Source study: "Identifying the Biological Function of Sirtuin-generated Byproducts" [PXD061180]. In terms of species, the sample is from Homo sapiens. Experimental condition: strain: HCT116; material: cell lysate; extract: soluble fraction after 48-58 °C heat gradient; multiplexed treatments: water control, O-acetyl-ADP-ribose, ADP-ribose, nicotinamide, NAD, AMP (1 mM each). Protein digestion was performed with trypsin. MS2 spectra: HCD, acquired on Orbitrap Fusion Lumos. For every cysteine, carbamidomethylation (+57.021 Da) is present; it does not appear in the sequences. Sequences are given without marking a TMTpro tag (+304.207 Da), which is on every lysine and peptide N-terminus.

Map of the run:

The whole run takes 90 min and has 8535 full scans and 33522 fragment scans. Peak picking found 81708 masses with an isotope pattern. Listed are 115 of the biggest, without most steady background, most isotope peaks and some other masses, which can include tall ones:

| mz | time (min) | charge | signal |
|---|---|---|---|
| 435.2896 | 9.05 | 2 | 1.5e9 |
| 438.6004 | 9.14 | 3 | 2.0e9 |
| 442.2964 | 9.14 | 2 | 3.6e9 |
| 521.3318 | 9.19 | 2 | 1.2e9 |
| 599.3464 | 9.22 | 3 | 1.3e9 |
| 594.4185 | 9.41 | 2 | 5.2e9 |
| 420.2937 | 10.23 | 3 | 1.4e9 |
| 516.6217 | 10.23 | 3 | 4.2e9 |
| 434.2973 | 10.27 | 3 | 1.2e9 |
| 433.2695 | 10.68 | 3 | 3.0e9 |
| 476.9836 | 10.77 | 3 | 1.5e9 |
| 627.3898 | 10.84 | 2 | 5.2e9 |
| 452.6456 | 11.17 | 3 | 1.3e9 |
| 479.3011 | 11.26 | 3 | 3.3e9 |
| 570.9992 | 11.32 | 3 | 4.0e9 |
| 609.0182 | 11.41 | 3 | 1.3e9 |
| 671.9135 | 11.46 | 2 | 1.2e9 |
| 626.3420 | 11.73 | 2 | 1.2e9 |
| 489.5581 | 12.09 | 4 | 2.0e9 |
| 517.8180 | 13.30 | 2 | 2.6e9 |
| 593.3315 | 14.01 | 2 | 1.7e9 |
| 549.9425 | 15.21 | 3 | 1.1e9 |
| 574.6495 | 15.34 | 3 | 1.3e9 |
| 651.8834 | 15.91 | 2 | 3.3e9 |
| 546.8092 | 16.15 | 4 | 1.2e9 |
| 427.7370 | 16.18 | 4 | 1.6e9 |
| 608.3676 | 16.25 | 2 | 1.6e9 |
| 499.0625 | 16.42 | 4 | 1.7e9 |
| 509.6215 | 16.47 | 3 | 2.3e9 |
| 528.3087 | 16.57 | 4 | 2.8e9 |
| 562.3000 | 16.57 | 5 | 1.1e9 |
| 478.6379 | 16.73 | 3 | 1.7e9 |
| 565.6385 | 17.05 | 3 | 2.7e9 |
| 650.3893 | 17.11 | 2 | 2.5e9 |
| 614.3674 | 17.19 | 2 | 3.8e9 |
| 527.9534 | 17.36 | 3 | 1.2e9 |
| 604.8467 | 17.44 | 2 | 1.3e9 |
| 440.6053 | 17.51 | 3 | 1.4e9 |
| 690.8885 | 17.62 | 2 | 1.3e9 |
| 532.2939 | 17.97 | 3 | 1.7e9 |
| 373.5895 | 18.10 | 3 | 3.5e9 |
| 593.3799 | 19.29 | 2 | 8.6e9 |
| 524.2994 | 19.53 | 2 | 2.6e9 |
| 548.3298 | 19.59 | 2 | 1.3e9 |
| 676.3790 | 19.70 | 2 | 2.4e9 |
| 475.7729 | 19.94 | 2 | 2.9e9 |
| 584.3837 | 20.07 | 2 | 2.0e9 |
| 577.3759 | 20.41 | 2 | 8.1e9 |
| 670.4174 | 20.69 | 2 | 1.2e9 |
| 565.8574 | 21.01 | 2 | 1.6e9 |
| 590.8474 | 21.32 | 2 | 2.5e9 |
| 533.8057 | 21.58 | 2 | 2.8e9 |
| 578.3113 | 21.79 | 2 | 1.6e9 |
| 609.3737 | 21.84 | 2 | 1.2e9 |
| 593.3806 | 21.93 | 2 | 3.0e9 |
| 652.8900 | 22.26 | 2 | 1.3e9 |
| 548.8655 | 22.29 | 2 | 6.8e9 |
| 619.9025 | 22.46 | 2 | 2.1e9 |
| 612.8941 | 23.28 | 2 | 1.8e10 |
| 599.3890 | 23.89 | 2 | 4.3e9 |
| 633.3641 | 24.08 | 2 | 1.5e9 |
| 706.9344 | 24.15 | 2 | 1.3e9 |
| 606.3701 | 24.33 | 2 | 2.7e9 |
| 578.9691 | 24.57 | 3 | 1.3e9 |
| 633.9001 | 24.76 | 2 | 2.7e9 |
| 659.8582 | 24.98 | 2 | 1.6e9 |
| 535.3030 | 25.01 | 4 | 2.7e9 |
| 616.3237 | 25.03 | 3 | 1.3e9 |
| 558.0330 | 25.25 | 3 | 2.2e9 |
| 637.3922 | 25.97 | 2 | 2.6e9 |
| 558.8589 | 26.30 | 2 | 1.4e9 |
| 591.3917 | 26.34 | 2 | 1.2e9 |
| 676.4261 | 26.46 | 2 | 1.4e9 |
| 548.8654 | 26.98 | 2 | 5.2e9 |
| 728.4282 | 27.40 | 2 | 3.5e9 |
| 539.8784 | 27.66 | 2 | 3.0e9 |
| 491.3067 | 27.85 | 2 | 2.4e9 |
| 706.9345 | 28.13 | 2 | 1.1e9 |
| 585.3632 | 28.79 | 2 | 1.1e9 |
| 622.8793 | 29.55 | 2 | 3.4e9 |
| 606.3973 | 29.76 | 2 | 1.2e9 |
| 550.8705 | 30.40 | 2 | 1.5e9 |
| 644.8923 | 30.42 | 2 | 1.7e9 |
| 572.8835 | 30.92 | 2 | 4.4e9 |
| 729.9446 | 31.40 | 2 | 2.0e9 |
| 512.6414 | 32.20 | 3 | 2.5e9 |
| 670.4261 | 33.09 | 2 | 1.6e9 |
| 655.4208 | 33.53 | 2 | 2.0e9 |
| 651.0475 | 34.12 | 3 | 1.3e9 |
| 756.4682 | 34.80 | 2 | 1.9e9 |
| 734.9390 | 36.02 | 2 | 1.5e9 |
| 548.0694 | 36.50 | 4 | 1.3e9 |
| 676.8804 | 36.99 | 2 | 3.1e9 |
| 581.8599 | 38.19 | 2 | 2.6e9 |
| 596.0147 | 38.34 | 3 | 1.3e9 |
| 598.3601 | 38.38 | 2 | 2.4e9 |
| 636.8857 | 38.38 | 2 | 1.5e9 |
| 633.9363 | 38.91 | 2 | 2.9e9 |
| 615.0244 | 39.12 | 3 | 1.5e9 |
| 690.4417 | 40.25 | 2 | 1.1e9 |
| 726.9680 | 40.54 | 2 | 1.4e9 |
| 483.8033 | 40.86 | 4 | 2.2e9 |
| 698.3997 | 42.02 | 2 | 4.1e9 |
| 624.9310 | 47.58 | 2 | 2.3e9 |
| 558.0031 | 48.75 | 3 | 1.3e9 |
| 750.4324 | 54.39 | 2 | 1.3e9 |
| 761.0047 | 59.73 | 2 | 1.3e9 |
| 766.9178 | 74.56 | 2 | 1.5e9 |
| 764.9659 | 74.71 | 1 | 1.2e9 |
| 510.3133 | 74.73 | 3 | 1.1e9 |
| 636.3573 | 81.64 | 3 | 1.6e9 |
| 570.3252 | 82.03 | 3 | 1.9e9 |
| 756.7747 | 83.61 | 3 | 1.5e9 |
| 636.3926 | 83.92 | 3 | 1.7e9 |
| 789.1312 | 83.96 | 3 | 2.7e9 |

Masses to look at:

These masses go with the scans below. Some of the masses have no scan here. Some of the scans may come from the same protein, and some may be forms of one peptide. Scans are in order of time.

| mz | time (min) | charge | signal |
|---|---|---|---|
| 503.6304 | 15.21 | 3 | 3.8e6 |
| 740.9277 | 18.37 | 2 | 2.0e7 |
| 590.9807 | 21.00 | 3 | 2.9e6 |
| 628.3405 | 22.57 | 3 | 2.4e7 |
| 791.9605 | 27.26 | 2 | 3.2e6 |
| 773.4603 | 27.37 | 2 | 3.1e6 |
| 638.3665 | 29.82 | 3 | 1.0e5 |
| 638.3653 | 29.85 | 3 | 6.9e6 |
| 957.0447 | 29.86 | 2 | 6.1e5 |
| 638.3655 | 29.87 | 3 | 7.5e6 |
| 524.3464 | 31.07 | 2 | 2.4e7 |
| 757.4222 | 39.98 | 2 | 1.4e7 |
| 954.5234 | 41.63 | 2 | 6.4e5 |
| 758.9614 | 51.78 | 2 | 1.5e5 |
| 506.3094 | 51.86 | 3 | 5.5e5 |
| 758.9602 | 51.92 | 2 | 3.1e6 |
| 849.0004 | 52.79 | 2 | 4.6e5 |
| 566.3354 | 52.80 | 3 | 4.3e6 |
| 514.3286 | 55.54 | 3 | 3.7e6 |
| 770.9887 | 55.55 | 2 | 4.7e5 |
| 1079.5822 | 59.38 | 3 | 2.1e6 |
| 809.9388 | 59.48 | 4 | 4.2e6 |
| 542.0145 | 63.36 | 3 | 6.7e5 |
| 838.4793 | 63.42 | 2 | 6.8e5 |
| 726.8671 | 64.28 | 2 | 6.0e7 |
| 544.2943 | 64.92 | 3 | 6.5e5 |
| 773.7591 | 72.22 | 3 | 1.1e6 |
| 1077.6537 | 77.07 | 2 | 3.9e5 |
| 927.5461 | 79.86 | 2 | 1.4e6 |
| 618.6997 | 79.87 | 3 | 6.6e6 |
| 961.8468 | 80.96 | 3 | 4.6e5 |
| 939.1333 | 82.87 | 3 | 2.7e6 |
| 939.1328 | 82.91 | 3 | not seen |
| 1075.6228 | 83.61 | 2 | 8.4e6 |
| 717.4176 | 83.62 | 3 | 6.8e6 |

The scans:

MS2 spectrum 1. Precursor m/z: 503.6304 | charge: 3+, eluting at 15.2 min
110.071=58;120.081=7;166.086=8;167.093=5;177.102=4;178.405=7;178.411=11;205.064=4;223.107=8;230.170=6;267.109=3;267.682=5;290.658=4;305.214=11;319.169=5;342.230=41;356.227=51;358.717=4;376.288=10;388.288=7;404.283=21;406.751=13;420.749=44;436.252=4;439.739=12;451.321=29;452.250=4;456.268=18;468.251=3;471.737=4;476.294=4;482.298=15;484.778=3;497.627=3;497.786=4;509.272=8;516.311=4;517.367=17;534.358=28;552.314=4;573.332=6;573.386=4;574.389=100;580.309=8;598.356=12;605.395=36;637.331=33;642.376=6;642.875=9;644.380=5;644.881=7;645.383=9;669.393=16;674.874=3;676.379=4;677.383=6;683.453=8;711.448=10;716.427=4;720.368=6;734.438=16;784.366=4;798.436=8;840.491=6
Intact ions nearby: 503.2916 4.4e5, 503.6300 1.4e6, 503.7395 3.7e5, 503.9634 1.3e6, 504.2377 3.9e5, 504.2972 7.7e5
Peptide candidates:
* VLGHEAM[+15.9949]K 0.99
Source protein: Ubiquitin-like modifier-activating enzyme 1 (UBA1, P22314)
Ion assignments: b3 (574.39), immonium H (110.07), b4++ (356.23), b5++ (420.75), y3-CH4SO (605.40), y1 (451.32), y2-CH4SO (534.36), b1 (404.28), b6++ (456.27), b2 (517.37), y4-CH4SO (734.44), y3 (669.39), prec-CH4SO+++ (482.30), y2 (598.36), intact tag (305.21), b4 (711.45), a1 (376.29), y4 (798.44), a4 (683.45), b5 (840.49), y5-CH4SO++ (436.25), internal HE (267.11), prec-H2O+++ (497.63), y5++ (468.25)

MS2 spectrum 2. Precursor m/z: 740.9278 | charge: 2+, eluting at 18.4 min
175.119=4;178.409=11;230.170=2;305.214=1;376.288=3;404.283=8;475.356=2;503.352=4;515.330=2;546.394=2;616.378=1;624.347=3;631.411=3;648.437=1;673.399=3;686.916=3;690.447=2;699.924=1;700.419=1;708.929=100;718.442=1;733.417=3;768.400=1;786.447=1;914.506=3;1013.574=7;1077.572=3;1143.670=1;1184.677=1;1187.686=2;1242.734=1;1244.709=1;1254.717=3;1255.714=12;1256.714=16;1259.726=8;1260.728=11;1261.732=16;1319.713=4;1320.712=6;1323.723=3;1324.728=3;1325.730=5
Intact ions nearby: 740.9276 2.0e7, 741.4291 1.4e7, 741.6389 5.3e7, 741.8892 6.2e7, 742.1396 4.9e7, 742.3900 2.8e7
Peptide candidates:
* VVQSM[+15.9949]TQLVR 0.90
Source protein: (E3-independent) E2 ubiquitin-conjugating enzyme (UBE2O, Q9C0C9)
Ion assignments: prec-CH4SO++ (708.93), b1 (404.28), y9-CH4SO (1013.57), y1 (175.12), b2 (503.35), b3 (631.41), a1 (376.29), y9 (1077.57), y8-CH4SO (914.51), y4 (515.33), a4 (690.45), a2 (475.36), b4 (718.44), y7-CH4SO (786.45), y5 (616.38), b9-CH4SO (1242.73), b8-CH4SO (1143.67), intact tag (305.21)

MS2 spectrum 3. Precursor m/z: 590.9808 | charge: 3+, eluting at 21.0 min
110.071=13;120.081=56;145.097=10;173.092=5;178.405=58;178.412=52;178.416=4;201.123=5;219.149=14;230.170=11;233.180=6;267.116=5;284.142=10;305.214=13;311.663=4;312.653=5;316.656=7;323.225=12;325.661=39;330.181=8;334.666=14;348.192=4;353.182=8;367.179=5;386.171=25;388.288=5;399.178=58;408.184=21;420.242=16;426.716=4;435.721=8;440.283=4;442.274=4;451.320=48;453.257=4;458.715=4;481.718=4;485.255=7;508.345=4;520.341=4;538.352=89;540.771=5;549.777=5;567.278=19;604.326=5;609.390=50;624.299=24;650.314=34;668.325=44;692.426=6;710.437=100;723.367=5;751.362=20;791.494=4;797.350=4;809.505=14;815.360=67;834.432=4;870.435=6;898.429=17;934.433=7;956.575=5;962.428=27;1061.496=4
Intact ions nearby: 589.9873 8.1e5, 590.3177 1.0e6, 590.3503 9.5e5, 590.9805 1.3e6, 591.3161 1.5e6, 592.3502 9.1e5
Peptide candidates:
* DM[+15.9949]TM[+15.9949]FVTASK 0.99
Source protein: Eukaryotic translation initiation factor 3 subunit I (EIF3I, Q13347)
Ion assignments: y4 (710.44), y2 (538.35), b4 (815.36), immonium F (120.08), y3 (609.39), y1 (451.32), b3 (668.33), b3-H2O (650.31), b5 (962.43), b4-CH4SO (751.36), b2 (567.28), b5-CH4SO (898.43), b1 (420.24), y5 (809.51), intact tag (305.21), internal TA-CO (145.10), internal FVT-H2O (330.18), a5 (934.43), y4-H2O (692.43), internal VT (201.12), b3-CH4SO (604.33), internal TA (173.09), y6 (956.58), b4-H2O (797.35), internal FVT (348.19), y2-H2O (520.34), b6 (1061.50), y5-H2O (791.49)

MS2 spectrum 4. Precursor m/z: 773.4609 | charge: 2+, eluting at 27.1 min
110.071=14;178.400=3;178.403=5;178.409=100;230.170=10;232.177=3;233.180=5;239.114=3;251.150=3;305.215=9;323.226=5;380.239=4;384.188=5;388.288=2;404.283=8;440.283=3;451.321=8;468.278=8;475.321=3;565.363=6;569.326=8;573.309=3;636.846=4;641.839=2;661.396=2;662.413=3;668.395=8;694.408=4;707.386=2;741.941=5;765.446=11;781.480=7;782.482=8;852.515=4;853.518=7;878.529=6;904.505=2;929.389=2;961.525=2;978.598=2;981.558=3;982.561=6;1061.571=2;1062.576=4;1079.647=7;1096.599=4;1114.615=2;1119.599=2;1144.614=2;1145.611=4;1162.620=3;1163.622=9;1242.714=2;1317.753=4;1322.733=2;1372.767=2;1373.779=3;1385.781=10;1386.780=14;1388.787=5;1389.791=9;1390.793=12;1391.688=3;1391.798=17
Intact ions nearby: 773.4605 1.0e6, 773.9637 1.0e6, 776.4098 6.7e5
Peptide candidates:
* YTVLAENK 0.99
Source protein: Splicing factor, suppressor of white-apricot homolog (SFSWAP, Q12872)
Ion assignments: y4 (765.45), intact tag (305.22), b1 (468.28), y1 (451.32), b2 (569.33), b3 (668.40), b4 (781.48), y2 (565.36), y5 (878.53), y3 (694.41), b5 (852.52), a1 (440.28), b6 (981.56)

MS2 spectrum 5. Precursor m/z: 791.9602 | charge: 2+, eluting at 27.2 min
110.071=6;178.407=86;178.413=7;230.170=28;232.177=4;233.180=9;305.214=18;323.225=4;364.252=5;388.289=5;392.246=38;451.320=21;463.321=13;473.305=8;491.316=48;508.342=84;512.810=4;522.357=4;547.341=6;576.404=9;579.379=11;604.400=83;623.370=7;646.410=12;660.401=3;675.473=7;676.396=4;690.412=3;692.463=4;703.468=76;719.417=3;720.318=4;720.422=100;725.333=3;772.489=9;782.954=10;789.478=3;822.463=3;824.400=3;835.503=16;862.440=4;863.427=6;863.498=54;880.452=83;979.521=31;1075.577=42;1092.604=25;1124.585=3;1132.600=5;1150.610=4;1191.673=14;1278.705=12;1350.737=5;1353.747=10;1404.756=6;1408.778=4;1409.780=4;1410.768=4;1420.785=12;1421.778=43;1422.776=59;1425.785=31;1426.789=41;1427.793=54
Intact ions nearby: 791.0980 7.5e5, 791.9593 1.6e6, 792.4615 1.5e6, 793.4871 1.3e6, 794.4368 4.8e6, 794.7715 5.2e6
Peptide candidates:
* SVLVCPDGK 0.99
Source protein: Isocitrate dehydrogenase [NADP] cytoplasmic (IDH1, O75874) (or a close relative)
Ion assignments: y4 (720.42), y2 (508.34), b3 (604.40), y5 (880.45), b4 (703.47), b5 (863.50), b2 (491.32), b7 (1075.58), b1 (392.25), y6 (979.52), y7 (1092.60), y1 (451.32), intact tag (305.21), a5 (835.50), y8 (1191.67), a2 (463.32), prec-H2O++ (782.95), a3 (576.40), b2-H2O (473.31), y3 (623.37), a4 (675.47), y5-NH3 (863.43), b8 (1132.60), a1 (364.25), y5-H2O (862.44)

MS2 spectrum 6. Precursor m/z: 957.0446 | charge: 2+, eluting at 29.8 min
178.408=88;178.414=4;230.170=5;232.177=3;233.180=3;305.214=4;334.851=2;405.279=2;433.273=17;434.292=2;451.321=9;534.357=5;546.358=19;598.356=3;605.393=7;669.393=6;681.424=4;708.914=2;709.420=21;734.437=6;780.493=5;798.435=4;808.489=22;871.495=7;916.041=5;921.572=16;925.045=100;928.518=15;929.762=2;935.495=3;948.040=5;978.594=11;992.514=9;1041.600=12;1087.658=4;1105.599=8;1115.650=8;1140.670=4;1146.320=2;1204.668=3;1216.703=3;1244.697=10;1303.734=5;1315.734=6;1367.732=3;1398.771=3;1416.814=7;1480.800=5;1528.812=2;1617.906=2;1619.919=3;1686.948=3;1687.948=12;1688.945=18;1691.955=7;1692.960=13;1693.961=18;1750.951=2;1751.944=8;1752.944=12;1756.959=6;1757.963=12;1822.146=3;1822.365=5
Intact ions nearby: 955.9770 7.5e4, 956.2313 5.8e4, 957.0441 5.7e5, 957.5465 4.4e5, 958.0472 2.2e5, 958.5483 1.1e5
Compared with scan 1, this peptide measures about 404.21 Da heavier. Shared peaks include that scan's y1, y2, y3 and y4. Moved by the same mass: that scan's b1 to 808.49 (b4 here), b2 to 921.57 (b5 here), b3 to 978.59 (b6 here), b4 to 1115.65 (b7 here), b5 to 1244.70 (b8 here).
Peptide candidates:
* QLYVLGHEAM[+15.9949]K 0.99
Source protein: Ubiquitin-like modifier-activating enzyme 1 (UBA1, P22314)
Ion assignments: prec-CH4SO++ (925.05), b4 (808.49), b3 (709.42), b2 (546.36), b1 (433.27), b5 (921.57), y6-CH4SO (928.52), y7-CH4SO (1041.60), b6 (978.59), b8 (1244.70), y6 (992.51), y1 (451.32), b7 (1115.65), y7 (1105.60), y3-CH4SO (605.39), y5-CH4SO (871.50), y10-CH4SO (1416.81), y4-CH4SO (734.44), y3 (669.39), b9 (1315.73), y9-CH4SO (1303.73), prec-H2O++ (948.04), y2-CH4SO (534.36), a4 (780.49), a7 (1087.66), intact tag (305.21), a3 (681.42), y8-CH4SO (1140.67), y4 (798.44), b10-CH4SO (1398.77), y2 (598.36), y5 (935.50), a8 (1216.70), y9 (1367.73), y8 (1204.67), a1 (405.28), y1-NH3 (434.29)

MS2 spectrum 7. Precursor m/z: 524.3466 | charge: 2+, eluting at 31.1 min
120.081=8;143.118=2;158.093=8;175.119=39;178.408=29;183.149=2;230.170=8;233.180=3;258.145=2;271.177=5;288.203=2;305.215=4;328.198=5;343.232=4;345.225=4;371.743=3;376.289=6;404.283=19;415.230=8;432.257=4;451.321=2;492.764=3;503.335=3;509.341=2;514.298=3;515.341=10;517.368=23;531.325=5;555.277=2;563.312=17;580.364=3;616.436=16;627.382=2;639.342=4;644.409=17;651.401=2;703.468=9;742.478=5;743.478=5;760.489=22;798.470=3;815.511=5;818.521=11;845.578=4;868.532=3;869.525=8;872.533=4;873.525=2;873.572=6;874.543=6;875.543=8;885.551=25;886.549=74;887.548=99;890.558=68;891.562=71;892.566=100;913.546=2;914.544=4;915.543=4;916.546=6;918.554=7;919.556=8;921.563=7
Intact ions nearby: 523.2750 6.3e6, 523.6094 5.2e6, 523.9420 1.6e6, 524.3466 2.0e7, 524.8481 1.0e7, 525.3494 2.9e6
Peptide candidates:
* VLVSGLR 0.99
Source protein: Ubiquitin-like modifier-activating enzyme 1 (UBA1, P22314)
Ion assignments: y1 (175.12), b2 (517.37), b5 (760.49), b1 (404.28), y6 (644.41), b3 (616.44), prec-H2O++ (515.34), b4 (703.47), y1-NH3 (158.09), y4-NH3 (415.23), b6 (873.57), a1 (376.29), y2-NH3 (271.18), y5 (531.33), y3-NH3 (328.20), b5-H2O (742.48), y4 (432.26), intact tag (305.22), a6 (845.58), y3 (345.23), y5-NH3 (514.30), y6-NH3 (627.38), y2 (288.20), internal SGL (258.15)

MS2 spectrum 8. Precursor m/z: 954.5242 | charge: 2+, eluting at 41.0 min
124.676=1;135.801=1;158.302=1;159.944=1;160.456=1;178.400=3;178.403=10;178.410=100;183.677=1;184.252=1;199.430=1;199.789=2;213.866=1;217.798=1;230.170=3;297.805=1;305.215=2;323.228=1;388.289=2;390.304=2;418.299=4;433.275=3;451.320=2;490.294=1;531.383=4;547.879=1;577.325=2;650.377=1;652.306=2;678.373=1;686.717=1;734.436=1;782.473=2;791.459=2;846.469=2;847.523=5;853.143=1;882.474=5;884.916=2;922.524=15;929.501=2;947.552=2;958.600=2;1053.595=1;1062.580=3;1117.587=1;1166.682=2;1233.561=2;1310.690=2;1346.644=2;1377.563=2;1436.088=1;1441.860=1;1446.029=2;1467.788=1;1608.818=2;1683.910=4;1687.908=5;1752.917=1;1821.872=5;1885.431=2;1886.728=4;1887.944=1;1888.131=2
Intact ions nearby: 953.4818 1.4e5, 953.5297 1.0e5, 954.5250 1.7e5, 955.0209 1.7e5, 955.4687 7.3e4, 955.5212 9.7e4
Peptide candidates:
* QGSTIGVDFTM[+15.9949]K 0.90
Source protein: Ras-related protein Rab-43 (RAB43, Q86YS6)
Ion assignments: prec-CH4SO++ (922.52), b8 (1062.58), b1 (433.28), intact tag (305.22), y1 (451.32), b5 (791.46), b10 (1310.69), y4 (846.47), b7 (947.55), y4-CH4SO (782.47), b3 (577.33), y7 (1117.59), b4 (678.37), a4 (650.38), y7-CH4SO (1053.60), b2 (490.29)

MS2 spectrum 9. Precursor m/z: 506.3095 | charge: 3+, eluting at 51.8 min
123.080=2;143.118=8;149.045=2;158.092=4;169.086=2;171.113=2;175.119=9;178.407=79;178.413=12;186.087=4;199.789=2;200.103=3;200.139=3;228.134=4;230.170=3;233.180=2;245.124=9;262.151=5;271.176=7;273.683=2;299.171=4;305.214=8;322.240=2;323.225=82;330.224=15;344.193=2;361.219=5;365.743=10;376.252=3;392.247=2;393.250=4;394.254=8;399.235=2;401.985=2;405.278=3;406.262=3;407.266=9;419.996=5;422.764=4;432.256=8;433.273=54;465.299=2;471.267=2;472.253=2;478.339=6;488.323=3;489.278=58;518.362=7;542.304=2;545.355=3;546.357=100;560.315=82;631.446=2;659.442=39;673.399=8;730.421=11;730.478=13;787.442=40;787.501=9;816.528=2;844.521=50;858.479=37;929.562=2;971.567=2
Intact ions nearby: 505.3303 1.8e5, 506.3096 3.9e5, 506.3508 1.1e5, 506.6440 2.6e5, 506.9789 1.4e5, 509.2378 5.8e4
Peptide candidates:
* QLLAGGIAGAVSR 0.99
Source protein: Mitochondrial adenyl nucleotide antiporter SLC25A24 (SLC25A24, Q6NUK1)
Ion assignments: b2 (546.36), y6 (560.32), y5 (489.28), b1 (433.27), b6 (844.52), y9 (787.44), b3 (659.44), y10 (858.48), b4 (730.48), y8 (730.42), y2-NH3 (245.12), y1 (175.12), b5 (787.50), internal GI-CO (143.12), y4 (432.26), intact tag (305.21), y7 (673.40), a2 (518.36), y2 (262.15), y3 (361.22), internal AGG (186.09), internal LAGG (299.17), internal GGI (228.13), y1-NH3 (158.09), a1 (405.28), internal AGA (200.10), a3 (631.45), y5-H2O (471.27), y3-NH3 (344.19), y11 (971.57), y6-H2O (542.30), y5-NH3 (472.25), a6 (816.53), internal GI (171.11)

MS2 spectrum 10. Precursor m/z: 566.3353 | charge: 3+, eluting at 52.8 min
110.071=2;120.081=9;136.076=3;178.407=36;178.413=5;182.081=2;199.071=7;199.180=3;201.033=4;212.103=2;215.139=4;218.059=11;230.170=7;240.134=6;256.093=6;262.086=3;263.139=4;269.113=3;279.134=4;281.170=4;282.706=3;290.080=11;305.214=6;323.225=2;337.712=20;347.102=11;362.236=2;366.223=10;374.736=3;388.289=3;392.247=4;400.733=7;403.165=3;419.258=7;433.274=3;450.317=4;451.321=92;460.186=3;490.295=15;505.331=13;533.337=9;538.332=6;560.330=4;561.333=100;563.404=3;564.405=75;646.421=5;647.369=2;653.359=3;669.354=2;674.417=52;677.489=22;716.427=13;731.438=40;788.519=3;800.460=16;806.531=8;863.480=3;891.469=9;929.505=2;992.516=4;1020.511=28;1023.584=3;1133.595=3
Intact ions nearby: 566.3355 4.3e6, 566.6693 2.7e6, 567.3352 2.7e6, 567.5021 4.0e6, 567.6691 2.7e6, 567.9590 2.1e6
Peptide candidates:
* GAGAIGCELLK 0.99
Source protein: Ubiquitin-like modifier-activating enzyme 1 (UBA1, P22314) (or a close relative)
Ion assignments: b4 (561.33), y1 (451.32), y2 (564.41), b5 (674.42), b6 (731.44), b8 (1020.51), y3 (677.49), b3 (490.30), internal CE (290.08), internal GC (218.06), internal GCE (347.10), b7 (891.47), a4 (533.34), y4 (806.53), intact tag (305.21), a5 (646.42), a8 (992.52), prec-H2O+++ (560.33), b2 (433.27), b9 (1133.60), internal IGCE (460.19), y6 (1023.58), internal CE-CO (262.09), a7 (863.48), y4-H2O (788.52), y2++ (282.71), internal CEL (403.17), b1 (362.24)

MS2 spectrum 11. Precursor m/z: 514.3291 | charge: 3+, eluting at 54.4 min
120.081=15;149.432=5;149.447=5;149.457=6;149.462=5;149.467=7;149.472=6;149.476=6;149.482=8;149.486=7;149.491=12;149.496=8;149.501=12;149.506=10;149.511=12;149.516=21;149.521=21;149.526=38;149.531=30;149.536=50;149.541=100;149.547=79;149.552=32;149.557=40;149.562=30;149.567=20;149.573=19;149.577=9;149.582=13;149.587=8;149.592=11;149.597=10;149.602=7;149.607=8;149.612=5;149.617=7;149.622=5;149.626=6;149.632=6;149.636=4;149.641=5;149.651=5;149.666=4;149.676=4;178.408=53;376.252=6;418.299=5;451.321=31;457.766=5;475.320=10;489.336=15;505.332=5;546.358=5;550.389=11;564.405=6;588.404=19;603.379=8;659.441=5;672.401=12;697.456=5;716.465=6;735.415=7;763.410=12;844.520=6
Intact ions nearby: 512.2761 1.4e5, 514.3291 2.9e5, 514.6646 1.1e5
Peptide candidates:
* AVLAGQFVK 0.90
Source protein: Mucosa-associated lymphoid tissue lymphoma translocation protein 1 (MALT1, Q9UDY8)
Ion assignments: y1 (451.32), b3 (588.40), immonium F (120.08), y2 (550.39), b2 (475.32), b1 (376.25), b5 (716.47), b6 (844.52), b4 (659.44), y3 (697.46)

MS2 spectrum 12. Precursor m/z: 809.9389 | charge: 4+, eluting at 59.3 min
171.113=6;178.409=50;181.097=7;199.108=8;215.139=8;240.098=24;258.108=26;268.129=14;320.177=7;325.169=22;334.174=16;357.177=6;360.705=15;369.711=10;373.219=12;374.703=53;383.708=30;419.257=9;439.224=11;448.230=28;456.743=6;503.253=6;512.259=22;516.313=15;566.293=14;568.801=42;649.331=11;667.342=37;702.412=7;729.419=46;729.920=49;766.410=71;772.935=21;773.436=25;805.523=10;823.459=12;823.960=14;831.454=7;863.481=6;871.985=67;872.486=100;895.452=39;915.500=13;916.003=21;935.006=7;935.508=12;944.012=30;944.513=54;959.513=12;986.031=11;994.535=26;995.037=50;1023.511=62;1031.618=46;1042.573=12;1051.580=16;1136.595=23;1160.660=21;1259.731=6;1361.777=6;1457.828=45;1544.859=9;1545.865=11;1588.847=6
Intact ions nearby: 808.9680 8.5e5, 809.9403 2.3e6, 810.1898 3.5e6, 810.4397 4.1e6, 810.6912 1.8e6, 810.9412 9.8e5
Peptide candidates:
* NM[+15.9949]TVEQLLTGSPTSPTVEPEKPTR 0.99
Source protein: (E3-independent) E2 ubiquitin-conjugating enzyme (UBE2O, Q9C0C9)
Ion assignments: y13++ iso1 (872.49), b4 (766.41), y13++ (871.99), b6 (1023.51), y15++ iso1 (944.51), y16++ iso1 (995.04), y10++ iso1 (729.92), y6 (1031.62), y10++ (729.42), y10 (1457.83), b5 (895.45), b3 (667.34), y15++ (944.01), y16++ (994.54), internal EQ (258.11), y11++ iso1 (773.44), internal EQ-H2O (240.10), b7 (1136.60), y14++ iso1 (916.00), y11++ (772.94), y7 (1160.66), y6++ (516.31), y12++ iso1 (823.96), b2 (566.29), y14++ (915.50), b6-CH4SO (959.51), y17-NH3++ (1042.57), y3 (373.22), y15-H2O++ iso1 (935.51), y12++ (823.46), y16-NH3++ (986.03), y11 iso1 (1545.87), b3-H2O (649.33), y4 (805.52), y11 (1544.86), b1 (419.26), internal PT (199.11), internal LT (215.14), internal PT-H2O (181.10), b5-CH4SO (831.45), y15-H2O++ (935.01), b4-CH4SO (702.41), internal VEQ (357.18), y8 (1259.73), internal PT-CO (171.11)

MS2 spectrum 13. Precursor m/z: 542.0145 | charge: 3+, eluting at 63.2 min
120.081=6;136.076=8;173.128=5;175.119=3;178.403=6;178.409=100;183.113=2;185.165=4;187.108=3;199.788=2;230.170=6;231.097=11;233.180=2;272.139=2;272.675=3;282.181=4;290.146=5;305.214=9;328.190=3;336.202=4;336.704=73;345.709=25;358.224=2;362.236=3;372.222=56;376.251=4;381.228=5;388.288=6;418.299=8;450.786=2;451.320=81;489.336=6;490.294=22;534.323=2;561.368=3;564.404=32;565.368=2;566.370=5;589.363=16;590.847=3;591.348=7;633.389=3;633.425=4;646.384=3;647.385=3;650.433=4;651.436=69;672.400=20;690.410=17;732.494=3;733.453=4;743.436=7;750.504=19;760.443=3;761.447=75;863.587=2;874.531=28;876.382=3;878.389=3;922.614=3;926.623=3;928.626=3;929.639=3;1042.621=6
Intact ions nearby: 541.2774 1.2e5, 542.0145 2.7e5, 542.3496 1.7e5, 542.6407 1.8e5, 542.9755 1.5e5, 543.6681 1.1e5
Peptide candidates:
* GQVTALVSLK 0.99
Source protein: Isoform 2 of BRCA2 and CDKN1A-interacting protein (BCCIP, Q9P287-2)
Ion assignments: y1 (451.32), b5 (761.45), y3 (651.44), y2 (564.40), b6 (874.53), b2 (490.29), b4-H2O (672.40), y4 (750.50), b4 (690.41), b3 (589.36), intact tag (305.21), b5-H2O (743.44), b8-H2O (1042.62), y3-H2O (633.43), a5 (733.45), b1 (362.24), y4-H2O (732.49), a3 (561.37), internal VS (187.11), y5 (863.59)

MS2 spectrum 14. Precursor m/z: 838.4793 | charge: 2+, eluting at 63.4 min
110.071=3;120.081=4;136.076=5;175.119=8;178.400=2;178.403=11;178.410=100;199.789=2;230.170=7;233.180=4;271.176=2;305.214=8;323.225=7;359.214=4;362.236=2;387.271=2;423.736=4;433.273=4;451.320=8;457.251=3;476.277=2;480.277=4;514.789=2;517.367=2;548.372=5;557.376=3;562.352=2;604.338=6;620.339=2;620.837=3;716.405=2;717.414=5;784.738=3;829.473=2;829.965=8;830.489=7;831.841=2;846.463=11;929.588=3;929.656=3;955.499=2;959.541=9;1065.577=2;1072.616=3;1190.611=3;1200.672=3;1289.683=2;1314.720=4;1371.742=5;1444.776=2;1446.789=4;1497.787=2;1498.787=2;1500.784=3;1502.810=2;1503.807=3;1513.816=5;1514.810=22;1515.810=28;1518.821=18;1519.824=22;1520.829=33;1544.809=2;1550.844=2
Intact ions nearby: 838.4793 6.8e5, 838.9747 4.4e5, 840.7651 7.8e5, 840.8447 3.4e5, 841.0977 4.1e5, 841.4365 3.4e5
Peptide candidates:
* GNQLEICAVVLR 0.99
Source protein: Small ribosomal subunit protein uS3m (MRPS24, Q96EL2)
Ion assignments: b5 (846.46), b6 (959.54), prec-NH3++ (829.97), intact tag (305.21), y1 (175.12), y7 (830.49), b3 (604.34), b4 (717.41), y11 (1314.72), b8 (1190.61), y9 (1072.62), y10 (1200.67), y5 (557.38), b1 (362.24), y2-NH3 (271.18), prec-H2O++ (829.47), b9 (1289.68), b2 (476.28), y3 (387.27)

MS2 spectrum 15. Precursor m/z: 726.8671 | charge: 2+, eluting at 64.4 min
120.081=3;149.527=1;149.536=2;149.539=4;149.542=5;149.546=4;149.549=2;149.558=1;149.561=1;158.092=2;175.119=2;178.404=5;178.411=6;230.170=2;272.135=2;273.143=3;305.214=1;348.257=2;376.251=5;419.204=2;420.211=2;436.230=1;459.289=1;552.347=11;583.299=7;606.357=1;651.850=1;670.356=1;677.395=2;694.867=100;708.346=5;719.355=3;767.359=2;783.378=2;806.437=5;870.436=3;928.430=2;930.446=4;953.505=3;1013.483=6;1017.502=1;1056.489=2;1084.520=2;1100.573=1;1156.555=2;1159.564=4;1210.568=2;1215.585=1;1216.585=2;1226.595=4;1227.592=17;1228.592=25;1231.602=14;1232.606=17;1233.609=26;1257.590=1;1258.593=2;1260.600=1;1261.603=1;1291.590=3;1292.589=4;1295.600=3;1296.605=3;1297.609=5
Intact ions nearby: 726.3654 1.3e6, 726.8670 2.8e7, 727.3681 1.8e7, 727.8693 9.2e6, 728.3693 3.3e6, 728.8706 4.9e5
Peptide candidates:
* AM[+15.9949]FAEFFGGR 0.85
Source protein: DnaJ homolog subfamily B member 1 (DNAJB1, P25685)
Ion assignments: prec-CH4SO++ (694.87), y5 (583.30), y9-CH4SO (1013.48), b5-CH4SO (806.44), b1 (376.25), y8 (930.45), b5 (870.44), immonium F (120.08), b6-CH4SO (953.51), y1 (175.12), y7 (783.38), y4-NH3 (419.20), y3-NH3 (272.14), a1 (348.26), y1-NH3 (158.09), b4-CH4SO (677.40), b9-H2O iso1 (1261.60), intact tag (305.21), b3 (670.36), b2-CH4SO (459.29), y4 (436.23), b9-H2O (1260.60), b6 (1017.50), b3-CH4SO (606.36), b7-CH4SO (1100.57)

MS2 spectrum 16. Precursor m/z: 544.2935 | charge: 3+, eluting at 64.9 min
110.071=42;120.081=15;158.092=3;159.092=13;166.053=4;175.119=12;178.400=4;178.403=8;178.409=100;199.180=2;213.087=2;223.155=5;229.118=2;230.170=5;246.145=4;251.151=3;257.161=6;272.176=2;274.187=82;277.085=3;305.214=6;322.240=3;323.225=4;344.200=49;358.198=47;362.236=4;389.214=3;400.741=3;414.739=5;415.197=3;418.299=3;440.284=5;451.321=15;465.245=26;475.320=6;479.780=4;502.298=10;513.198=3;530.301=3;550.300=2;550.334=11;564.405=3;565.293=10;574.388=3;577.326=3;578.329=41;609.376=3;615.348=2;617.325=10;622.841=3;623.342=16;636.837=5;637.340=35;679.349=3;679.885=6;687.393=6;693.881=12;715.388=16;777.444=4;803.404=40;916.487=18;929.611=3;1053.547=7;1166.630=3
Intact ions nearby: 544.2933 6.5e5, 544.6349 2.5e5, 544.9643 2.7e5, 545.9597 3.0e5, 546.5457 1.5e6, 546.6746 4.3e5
Peptide candidates:
* CLHIWDLDVR 0.99
Source protein: Protein O-linked-mannose beta-1,2-N-acetylglucosaminyltransferase 1 (POMGNT1, Q8WZA1)
Ion assignments: y2 (274.19), b3++ (358.20), immonium H (110.07), b2 (578.33), y6 (803.40), b1 (465.25), y7 (916.49), b3 (715.39), immonium W (159.09), y1 (175.12), a2 (550.33), y5 (617.33), y4 (502.30), b6++ (565.29), y8 (1053.55), y2-NH3 (257.16), intact tag (305.21), a3 (687.39), b4++ (414.74), internal LH-CO (223.16), internal IWD (415.20), b8++ (679.35), y1-NH3 (158.09), internal LH (251.15), y9 (1166.63), y3 (389.21), internal DL (229.12)

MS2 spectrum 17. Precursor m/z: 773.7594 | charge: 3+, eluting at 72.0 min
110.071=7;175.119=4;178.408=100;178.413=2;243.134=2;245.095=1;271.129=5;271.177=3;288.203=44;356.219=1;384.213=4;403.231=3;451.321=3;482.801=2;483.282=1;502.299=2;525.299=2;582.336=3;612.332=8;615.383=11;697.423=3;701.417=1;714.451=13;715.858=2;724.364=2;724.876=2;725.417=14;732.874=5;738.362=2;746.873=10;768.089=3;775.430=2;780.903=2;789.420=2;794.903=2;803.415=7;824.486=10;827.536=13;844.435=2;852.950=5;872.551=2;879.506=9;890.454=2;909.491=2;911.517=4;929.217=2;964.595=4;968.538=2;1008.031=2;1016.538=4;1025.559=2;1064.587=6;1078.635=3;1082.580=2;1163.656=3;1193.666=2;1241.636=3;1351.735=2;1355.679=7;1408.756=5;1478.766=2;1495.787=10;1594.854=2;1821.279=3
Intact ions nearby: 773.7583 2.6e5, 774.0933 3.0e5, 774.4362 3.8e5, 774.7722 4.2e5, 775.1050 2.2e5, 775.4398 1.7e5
Peptide candidates:
* GYSLVSGGTDNHLVLVDLR 0.99
Source protein: Serine hydroxymethyltransferase, mitochondrial (SHMT2, P34897)
Ion assignments: y2 (288.20), b4 (725.42), y7 (827.54), y6 (714.45), y5 (615.38), b12++ (746.87), y14 (1495.79), b5 (824.49), b3 (612.33), immonium H (110.07), b11 (1355.68), b13++ (803.42), y13 (1408.76), b14++ (852.95), y8 (964.60), y1 (175.12), b6 (911.52), b17++ (1016.54), b10 (1241.64), y9 (1078.64), y3 (403.23), y6-NH3 (697.42), prec-NH3+++ (768.09), y2-NH3 (271.18), y8++ (482.80), b2 (525.30), y10 (1193.67), b14-NH3++ (844.44), y4 (502.30), b7 (968.54), y15 (1594.85), b13-NH3++ (794.90), y14-NH3 (1478.77), b12-NH3++ (738.36), y12 (1351.74), b17-NH3++ (1008.03), b15++ (909.49), y15-NH3++ (789.42), b8 (1025.56)

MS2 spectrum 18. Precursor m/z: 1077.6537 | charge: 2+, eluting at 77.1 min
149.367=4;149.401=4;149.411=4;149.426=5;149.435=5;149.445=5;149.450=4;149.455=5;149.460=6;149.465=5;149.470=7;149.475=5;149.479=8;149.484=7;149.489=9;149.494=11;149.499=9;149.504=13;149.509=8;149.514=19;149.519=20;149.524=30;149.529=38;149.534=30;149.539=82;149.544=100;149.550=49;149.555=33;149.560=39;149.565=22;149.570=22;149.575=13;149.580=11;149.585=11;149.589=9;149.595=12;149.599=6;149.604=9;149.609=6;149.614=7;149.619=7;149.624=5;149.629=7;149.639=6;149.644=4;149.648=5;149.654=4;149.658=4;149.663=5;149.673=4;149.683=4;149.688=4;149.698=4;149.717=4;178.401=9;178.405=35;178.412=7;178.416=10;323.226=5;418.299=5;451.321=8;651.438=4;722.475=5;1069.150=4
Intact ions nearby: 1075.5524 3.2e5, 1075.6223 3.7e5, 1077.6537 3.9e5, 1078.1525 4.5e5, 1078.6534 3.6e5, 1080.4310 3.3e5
Peptide candidates:
* LTGSQLSITQVASIK 0.90
Source protein: Ras GTPase-activating protein nGAP (RASAL2, Q9UJF2)
Ion assignments: y1 (451.32), y4 (722.48), b1 (418.30), prec-NH3++ (1069.15), y3 (651.44)

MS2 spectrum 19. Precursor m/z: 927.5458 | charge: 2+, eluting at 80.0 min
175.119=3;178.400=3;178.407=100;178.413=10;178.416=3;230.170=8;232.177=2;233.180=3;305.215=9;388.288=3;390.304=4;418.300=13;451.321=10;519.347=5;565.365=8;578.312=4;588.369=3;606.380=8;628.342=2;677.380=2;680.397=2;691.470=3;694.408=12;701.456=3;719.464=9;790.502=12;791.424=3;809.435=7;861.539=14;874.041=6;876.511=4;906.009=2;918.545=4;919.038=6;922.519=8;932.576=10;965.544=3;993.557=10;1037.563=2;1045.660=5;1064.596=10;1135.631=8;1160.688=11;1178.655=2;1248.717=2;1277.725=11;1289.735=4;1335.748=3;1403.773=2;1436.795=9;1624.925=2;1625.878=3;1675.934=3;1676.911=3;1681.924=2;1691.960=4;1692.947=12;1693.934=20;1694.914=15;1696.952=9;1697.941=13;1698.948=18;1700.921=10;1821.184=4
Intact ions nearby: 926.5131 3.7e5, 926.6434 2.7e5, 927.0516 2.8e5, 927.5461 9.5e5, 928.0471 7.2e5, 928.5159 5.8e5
Peptide candidates:
* LTSLAAALDENK 0.99
Source protein: Mitochondrial proton/calcium exchanger protein (LETM1, O95202)
Ion assignments: b6 (861.54), b1 (418.30), b5 (790.50), y3 (694.41), b9 (1160.69), b7 (932.58), y6 (993.56), y1 (451.32), y7 (1064.60), b4 (719.46), y11 (1436.80), intact tag (305.22), b3 (606.38), y8 (1135.63), y5 (922.52), y2 (565.37), y4 (809.44), prec-NH3++ (919.04), b2 (519.35), b8 (1045.66), b10 (1289.74), prec-H2O++ (918.55), a1 (390.30), y10 (1335.75), a4 (691.47), y4-H2O (791.42), b4-H2O (701.46), b3-H2O (588.37), y9 (1248.72), b11 (1403.77), y3-NH3 (677.38)

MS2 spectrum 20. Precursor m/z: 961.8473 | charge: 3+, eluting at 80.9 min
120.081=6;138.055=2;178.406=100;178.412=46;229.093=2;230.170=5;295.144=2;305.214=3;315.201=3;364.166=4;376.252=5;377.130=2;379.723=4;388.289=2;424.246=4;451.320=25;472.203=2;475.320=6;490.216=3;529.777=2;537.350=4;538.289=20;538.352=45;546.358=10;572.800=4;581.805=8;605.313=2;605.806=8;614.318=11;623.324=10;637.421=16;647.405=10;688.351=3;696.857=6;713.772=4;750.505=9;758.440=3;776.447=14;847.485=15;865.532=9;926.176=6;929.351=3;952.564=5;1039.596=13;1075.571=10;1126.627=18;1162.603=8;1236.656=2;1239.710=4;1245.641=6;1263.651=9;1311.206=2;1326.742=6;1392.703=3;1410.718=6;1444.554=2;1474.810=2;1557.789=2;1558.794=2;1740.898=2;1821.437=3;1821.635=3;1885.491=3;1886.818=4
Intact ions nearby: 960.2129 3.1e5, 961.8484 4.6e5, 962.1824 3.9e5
Peptide candidates:
* AVATEANNSTFFSISSSDLVSK 0.99
Source protein: Vacuolar protein sorting-associated protein 4B (VPS4B, O75351)
Ion assignments: y2 (538.35), y1 (451.32), y8 (1126.63), y3 (637.42), b6 (847.49), b5 (776.45), y7 (1039.60), b8 (1075.57), b3 (546.36), b4 (647.41), y4 (750.51), y5 (865.53), b10 (1263.65), b9 (1162.60), y10 (1326.74), immonium F (120.08), b11 (1410.72), b10-H2O (1245.64), b2 (475.32), y6 (952.56), b1 (376.25), y9 (1239.71), b11-H2O (1392.70), intact tag (305.21), b5-H2O (758.44), internal SSSD (377.13), b12 iso1 (1558.79), internal NN (229.09), b12 (1557.79), internal FF (295.14)

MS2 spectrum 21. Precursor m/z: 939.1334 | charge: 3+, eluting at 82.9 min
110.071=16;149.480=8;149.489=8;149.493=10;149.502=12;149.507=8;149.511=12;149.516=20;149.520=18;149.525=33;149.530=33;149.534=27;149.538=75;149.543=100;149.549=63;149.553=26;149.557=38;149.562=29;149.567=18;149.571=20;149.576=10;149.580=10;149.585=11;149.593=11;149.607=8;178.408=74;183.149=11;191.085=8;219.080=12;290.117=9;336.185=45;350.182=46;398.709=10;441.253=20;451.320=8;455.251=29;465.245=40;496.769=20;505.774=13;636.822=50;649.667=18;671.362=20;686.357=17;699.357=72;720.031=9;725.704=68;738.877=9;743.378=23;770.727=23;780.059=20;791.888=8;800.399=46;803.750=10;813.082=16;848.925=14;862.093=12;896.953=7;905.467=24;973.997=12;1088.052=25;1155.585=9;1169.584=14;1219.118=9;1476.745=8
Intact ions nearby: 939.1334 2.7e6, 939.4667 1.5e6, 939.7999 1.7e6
Peptide candidates:
* CPHPLTFDVNNPLHLDYVM[+15.9949]AAA 0.99
Source protein: Ubiquitin-like modifier-activating enzyme 1 (UBA1, P22314)
Ion assignments: b3 (699.36), b8++ (636.82), b3++ (350.18), b11++ (800.40), b1 (465.25), b5++ (455.25), b16++ (1088.05), b13++ (905.47), b10++ (743.38), b6-H2O++ (496.77), a3 (671.36), b9++ (686.36), immonium H (110.07), b12++ (848.93), b17++ (1169.58), b6++ (505.77), b14++ (974.00), b4++ (398.71), internal M[+15.9949]AA (290.12), b18++ (1219.12), b11-NH3++ (791.89), b13-NH3++ (896.95)

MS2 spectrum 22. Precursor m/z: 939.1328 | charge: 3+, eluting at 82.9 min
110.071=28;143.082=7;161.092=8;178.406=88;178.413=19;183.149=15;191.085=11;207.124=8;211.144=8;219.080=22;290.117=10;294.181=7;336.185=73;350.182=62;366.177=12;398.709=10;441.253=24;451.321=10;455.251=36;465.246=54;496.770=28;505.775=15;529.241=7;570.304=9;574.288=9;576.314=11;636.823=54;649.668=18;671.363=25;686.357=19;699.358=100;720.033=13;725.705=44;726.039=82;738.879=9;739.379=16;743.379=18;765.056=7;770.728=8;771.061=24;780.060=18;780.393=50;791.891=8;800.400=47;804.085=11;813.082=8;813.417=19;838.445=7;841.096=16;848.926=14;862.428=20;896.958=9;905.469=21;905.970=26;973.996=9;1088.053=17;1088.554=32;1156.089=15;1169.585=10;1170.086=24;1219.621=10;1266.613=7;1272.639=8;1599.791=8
Same precursor as scan 21 and at about the same time. The peaks in common include scan 21's b9++, b10++, b11++, b12++, b13++, b14++, b16++ and b17++.
Peptide candidates:
* CPHPLTFDVNNPLHLDYVM[+15.9949]AAA 0.99
Source protein: Ubiquitin-like modifier-activating enzyme 1 (UBA1, P22314)
Ion assignments: b3 (699.36), b3++ (350.18), b1 (465.25), b8++ (636.82), b11++ (800.40), b5++ (455.25), b16++ iso1 (1088.55), b6-H2O++ (496.77), immonium H (110.07), b13++ iso1 (905.97), a3 (671.36), b17++ iso1 (1170.09), internal M[+15.9949]A (219.08), b13++ (905.47), b9++ (686.36), b10++ (743.38), b16++ (1088.05), internal PLHLDY (739.38), b6++ (505.78), internal PL-CO (183.15), b12++ (848.93), internal HLD (366.18), internal M[+15.9949]A-CO (191.09), internal PLHLD (576.31), b17++ (1169.59), internal M[+15.9949]AA (290.12), b4++ (398.71), internal PLTFD (574.29), b14++ (974.00), b7-H2O++ (570.30), b13-NH3++ (896.96), internal PL (211.14), b11-NH3++ (791.89), y2 (161.09), b11 (1599.79), b8 (1272.64), y2-H2O (143.08), internal HLDY (529.24)

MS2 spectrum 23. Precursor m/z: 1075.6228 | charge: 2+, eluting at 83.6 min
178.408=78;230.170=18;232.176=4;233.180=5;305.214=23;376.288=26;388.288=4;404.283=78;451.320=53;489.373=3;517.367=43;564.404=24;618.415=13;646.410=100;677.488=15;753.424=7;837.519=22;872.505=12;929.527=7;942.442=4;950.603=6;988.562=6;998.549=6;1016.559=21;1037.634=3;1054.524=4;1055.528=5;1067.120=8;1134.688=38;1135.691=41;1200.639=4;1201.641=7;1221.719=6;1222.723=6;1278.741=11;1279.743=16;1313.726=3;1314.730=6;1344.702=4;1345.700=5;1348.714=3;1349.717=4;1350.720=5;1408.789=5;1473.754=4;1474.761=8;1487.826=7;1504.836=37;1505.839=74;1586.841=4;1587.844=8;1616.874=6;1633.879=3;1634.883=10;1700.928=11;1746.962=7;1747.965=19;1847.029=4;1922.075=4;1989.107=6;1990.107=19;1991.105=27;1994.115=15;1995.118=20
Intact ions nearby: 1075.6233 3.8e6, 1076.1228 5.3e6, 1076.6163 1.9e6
Peptide candidates:
* VLEPEGSPSLCLLK 0.99
Source protein: Mucosa-associated lymphoid tissue lymphoma translocation protein 1 (MALT1, Q9UDY8)
Ion assignments: b3 (646.41), b1 (404.28), y1 (451.32), b2 (517.37), y7 iso1 (1135.69), y7 (1134.69), y11 (1504.84), a1 (376.29), y2 (564.40), intact tag (305.21), y4 (837.52), b7 (1016.56), y9 iso1 (1279.74), y3 (677.49), a3 (618.42), b5 (872.51), y9 (1278.74), b6 (929.53), y13 (1746.96), y8 iso1 (1222.72), y8 (1221.72), b7-H2O (998.55), y5 (950.60), a7 (988.56), b9 (1200.64), b11 (1473.75), b12 (1586.84), a2 (489.37), b10 (1313.73), y6 (1037.63), y12 (1633.88)

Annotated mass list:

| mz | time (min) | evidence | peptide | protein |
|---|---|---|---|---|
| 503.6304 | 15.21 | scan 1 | VLGHEAM[+15.9949]K | UBA1 |
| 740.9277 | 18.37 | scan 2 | VVQSM[+15.9949]TQLVR | UBE2O |
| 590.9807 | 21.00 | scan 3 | DM[+15.9949]TM[+15.9949]FVTASK | EIF3I |
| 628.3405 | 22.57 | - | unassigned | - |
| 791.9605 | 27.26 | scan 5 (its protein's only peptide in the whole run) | SVLVCPDGK | IDH1 (or a close relative) (rests on one peptide) |
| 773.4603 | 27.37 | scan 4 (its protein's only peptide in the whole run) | YTVLAENK | SFSWAP (rests on one peptide) |
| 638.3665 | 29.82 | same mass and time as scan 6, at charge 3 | QLYVLGHEAM[+15.9949]K | UBA1 |
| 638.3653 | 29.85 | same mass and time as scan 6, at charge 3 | QLYVLGHEAM[+15.9949]K | UBA1 |
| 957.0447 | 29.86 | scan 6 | QLYVLGHEAM[+15.9949]K | UBA1 |
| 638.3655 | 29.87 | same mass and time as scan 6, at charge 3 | QLYVLGHEAM[+15.9949]K | UBA1 |
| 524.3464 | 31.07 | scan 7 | VLVSGLR | UBA1 |
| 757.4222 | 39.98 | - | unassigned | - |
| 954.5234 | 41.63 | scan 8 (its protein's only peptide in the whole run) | QGSTIGVDFTM[+15.9949]K | RAB43 (rests on one peptide) |
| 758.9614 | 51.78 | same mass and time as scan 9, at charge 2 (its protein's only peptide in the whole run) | QLLAGGIAGAVSR | SLC25A24 (rests on one peptide) |
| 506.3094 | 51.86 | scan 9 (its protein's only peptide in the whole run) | QLLAGGIAGAVSR | SLC25A24 (rests on one peptide) |
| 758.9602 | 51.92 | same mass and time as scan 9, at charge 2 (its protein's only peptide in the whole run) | QLLAGGIAGAVSR | SLC25A24 (rests on one peptide) |
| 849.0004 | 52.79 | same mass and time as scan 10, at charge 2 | GAGAIGCELLK | UBA1 (or a close relative) |
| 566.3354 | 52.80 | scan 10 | GAGAIGCELLK | UBA1 (or a close relative) |
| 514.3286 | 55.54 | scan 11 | AVLAGQFVK | MALT1 |
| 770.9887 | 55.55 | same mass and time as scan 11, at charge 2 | AVLAGQFVK | MALT1 |
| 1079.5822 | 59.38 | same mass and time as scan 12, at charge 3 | NM[+15.9949]TVEQLLTGSPTSPTVEPEKPTR | UBE2O |
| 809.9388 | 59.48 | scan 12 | NM[+15.9949]TVEQLLTGSPTSPTVEPEKPTR | UBE2O |
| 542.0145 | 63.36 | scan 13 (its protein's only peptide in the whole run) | GQVTALVSLK | BCCIP (rests on one peptide) |
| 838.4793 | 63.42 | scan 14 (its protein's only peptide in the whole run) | GNQLEICAVVLR | MRPS24 (rests on one peptide) |
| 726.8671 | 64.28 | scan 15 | AM[+15.9949]FAEFFGGR | DNAJB1 |
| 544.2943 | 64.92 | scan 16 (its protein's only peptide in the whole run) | CLHIWDLDVR | POMGNT1 (rests on one peptide) |
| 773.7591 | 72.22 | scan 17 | GYSLVSGGTDNHLVLVDLR | SHMT2 |
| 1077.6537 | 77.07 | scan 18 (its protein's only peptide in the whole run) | LTGSQLSITQVASIK | RASAL2 (rests on one peptide) |
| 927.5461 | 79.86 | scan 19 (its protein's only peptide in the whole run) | LTSLAAALDENK | LETM1 (rests on one peptide) |
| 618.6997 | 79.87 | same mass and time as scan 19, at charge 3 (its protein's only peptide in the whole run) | LTSLAAALDENK | LETM1 (rests on one peptide) |
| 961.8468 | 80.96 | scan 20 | AVATEANNSTFFSISSSDLVSK | VPS4B |
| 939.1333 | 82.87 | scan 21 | CPHPLTFDVNNPLHLDYVM[+15.9949]AAA | UBA1 |
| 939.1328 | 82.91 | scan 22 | CPHPLTFDVNNPLHLDYVM[+15.9949]AAA | UBA1 |
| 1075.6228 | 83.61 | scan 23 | VLEPEGSPSLCLLK | MALT1 |
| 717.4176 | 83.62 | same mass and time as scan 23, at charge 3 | VLEPEGSPSLCLLK | MALT1 |

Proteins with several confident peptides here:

- Scans 1, 6, 7, 10, 21 and 22: 5 peptides of Ubiquitin-like modifier-activating enzyme 1 (UBA1, P22314). These scans cover residues 58-68, 75-81, 475-485 and 748-769 of its 1058 residues. 1 of the peptides could also come from a close relative.
- Scans 2 and 12: 2 peptides of (E3-independent) E2 ubiquitin-conjugating enzyme (UBE2O, Q9C0C9). These scans cover residues 826-849 and 1108-1117 of its 1292 residues.
- Scans 11 and 23: 2 peptides of Mucosa-associated lymphoid tissue lymphoma translocation protein 1 (MALT1, Q9UDY8). These scans cover residues 81-94 and 137-145 of its 824 residues.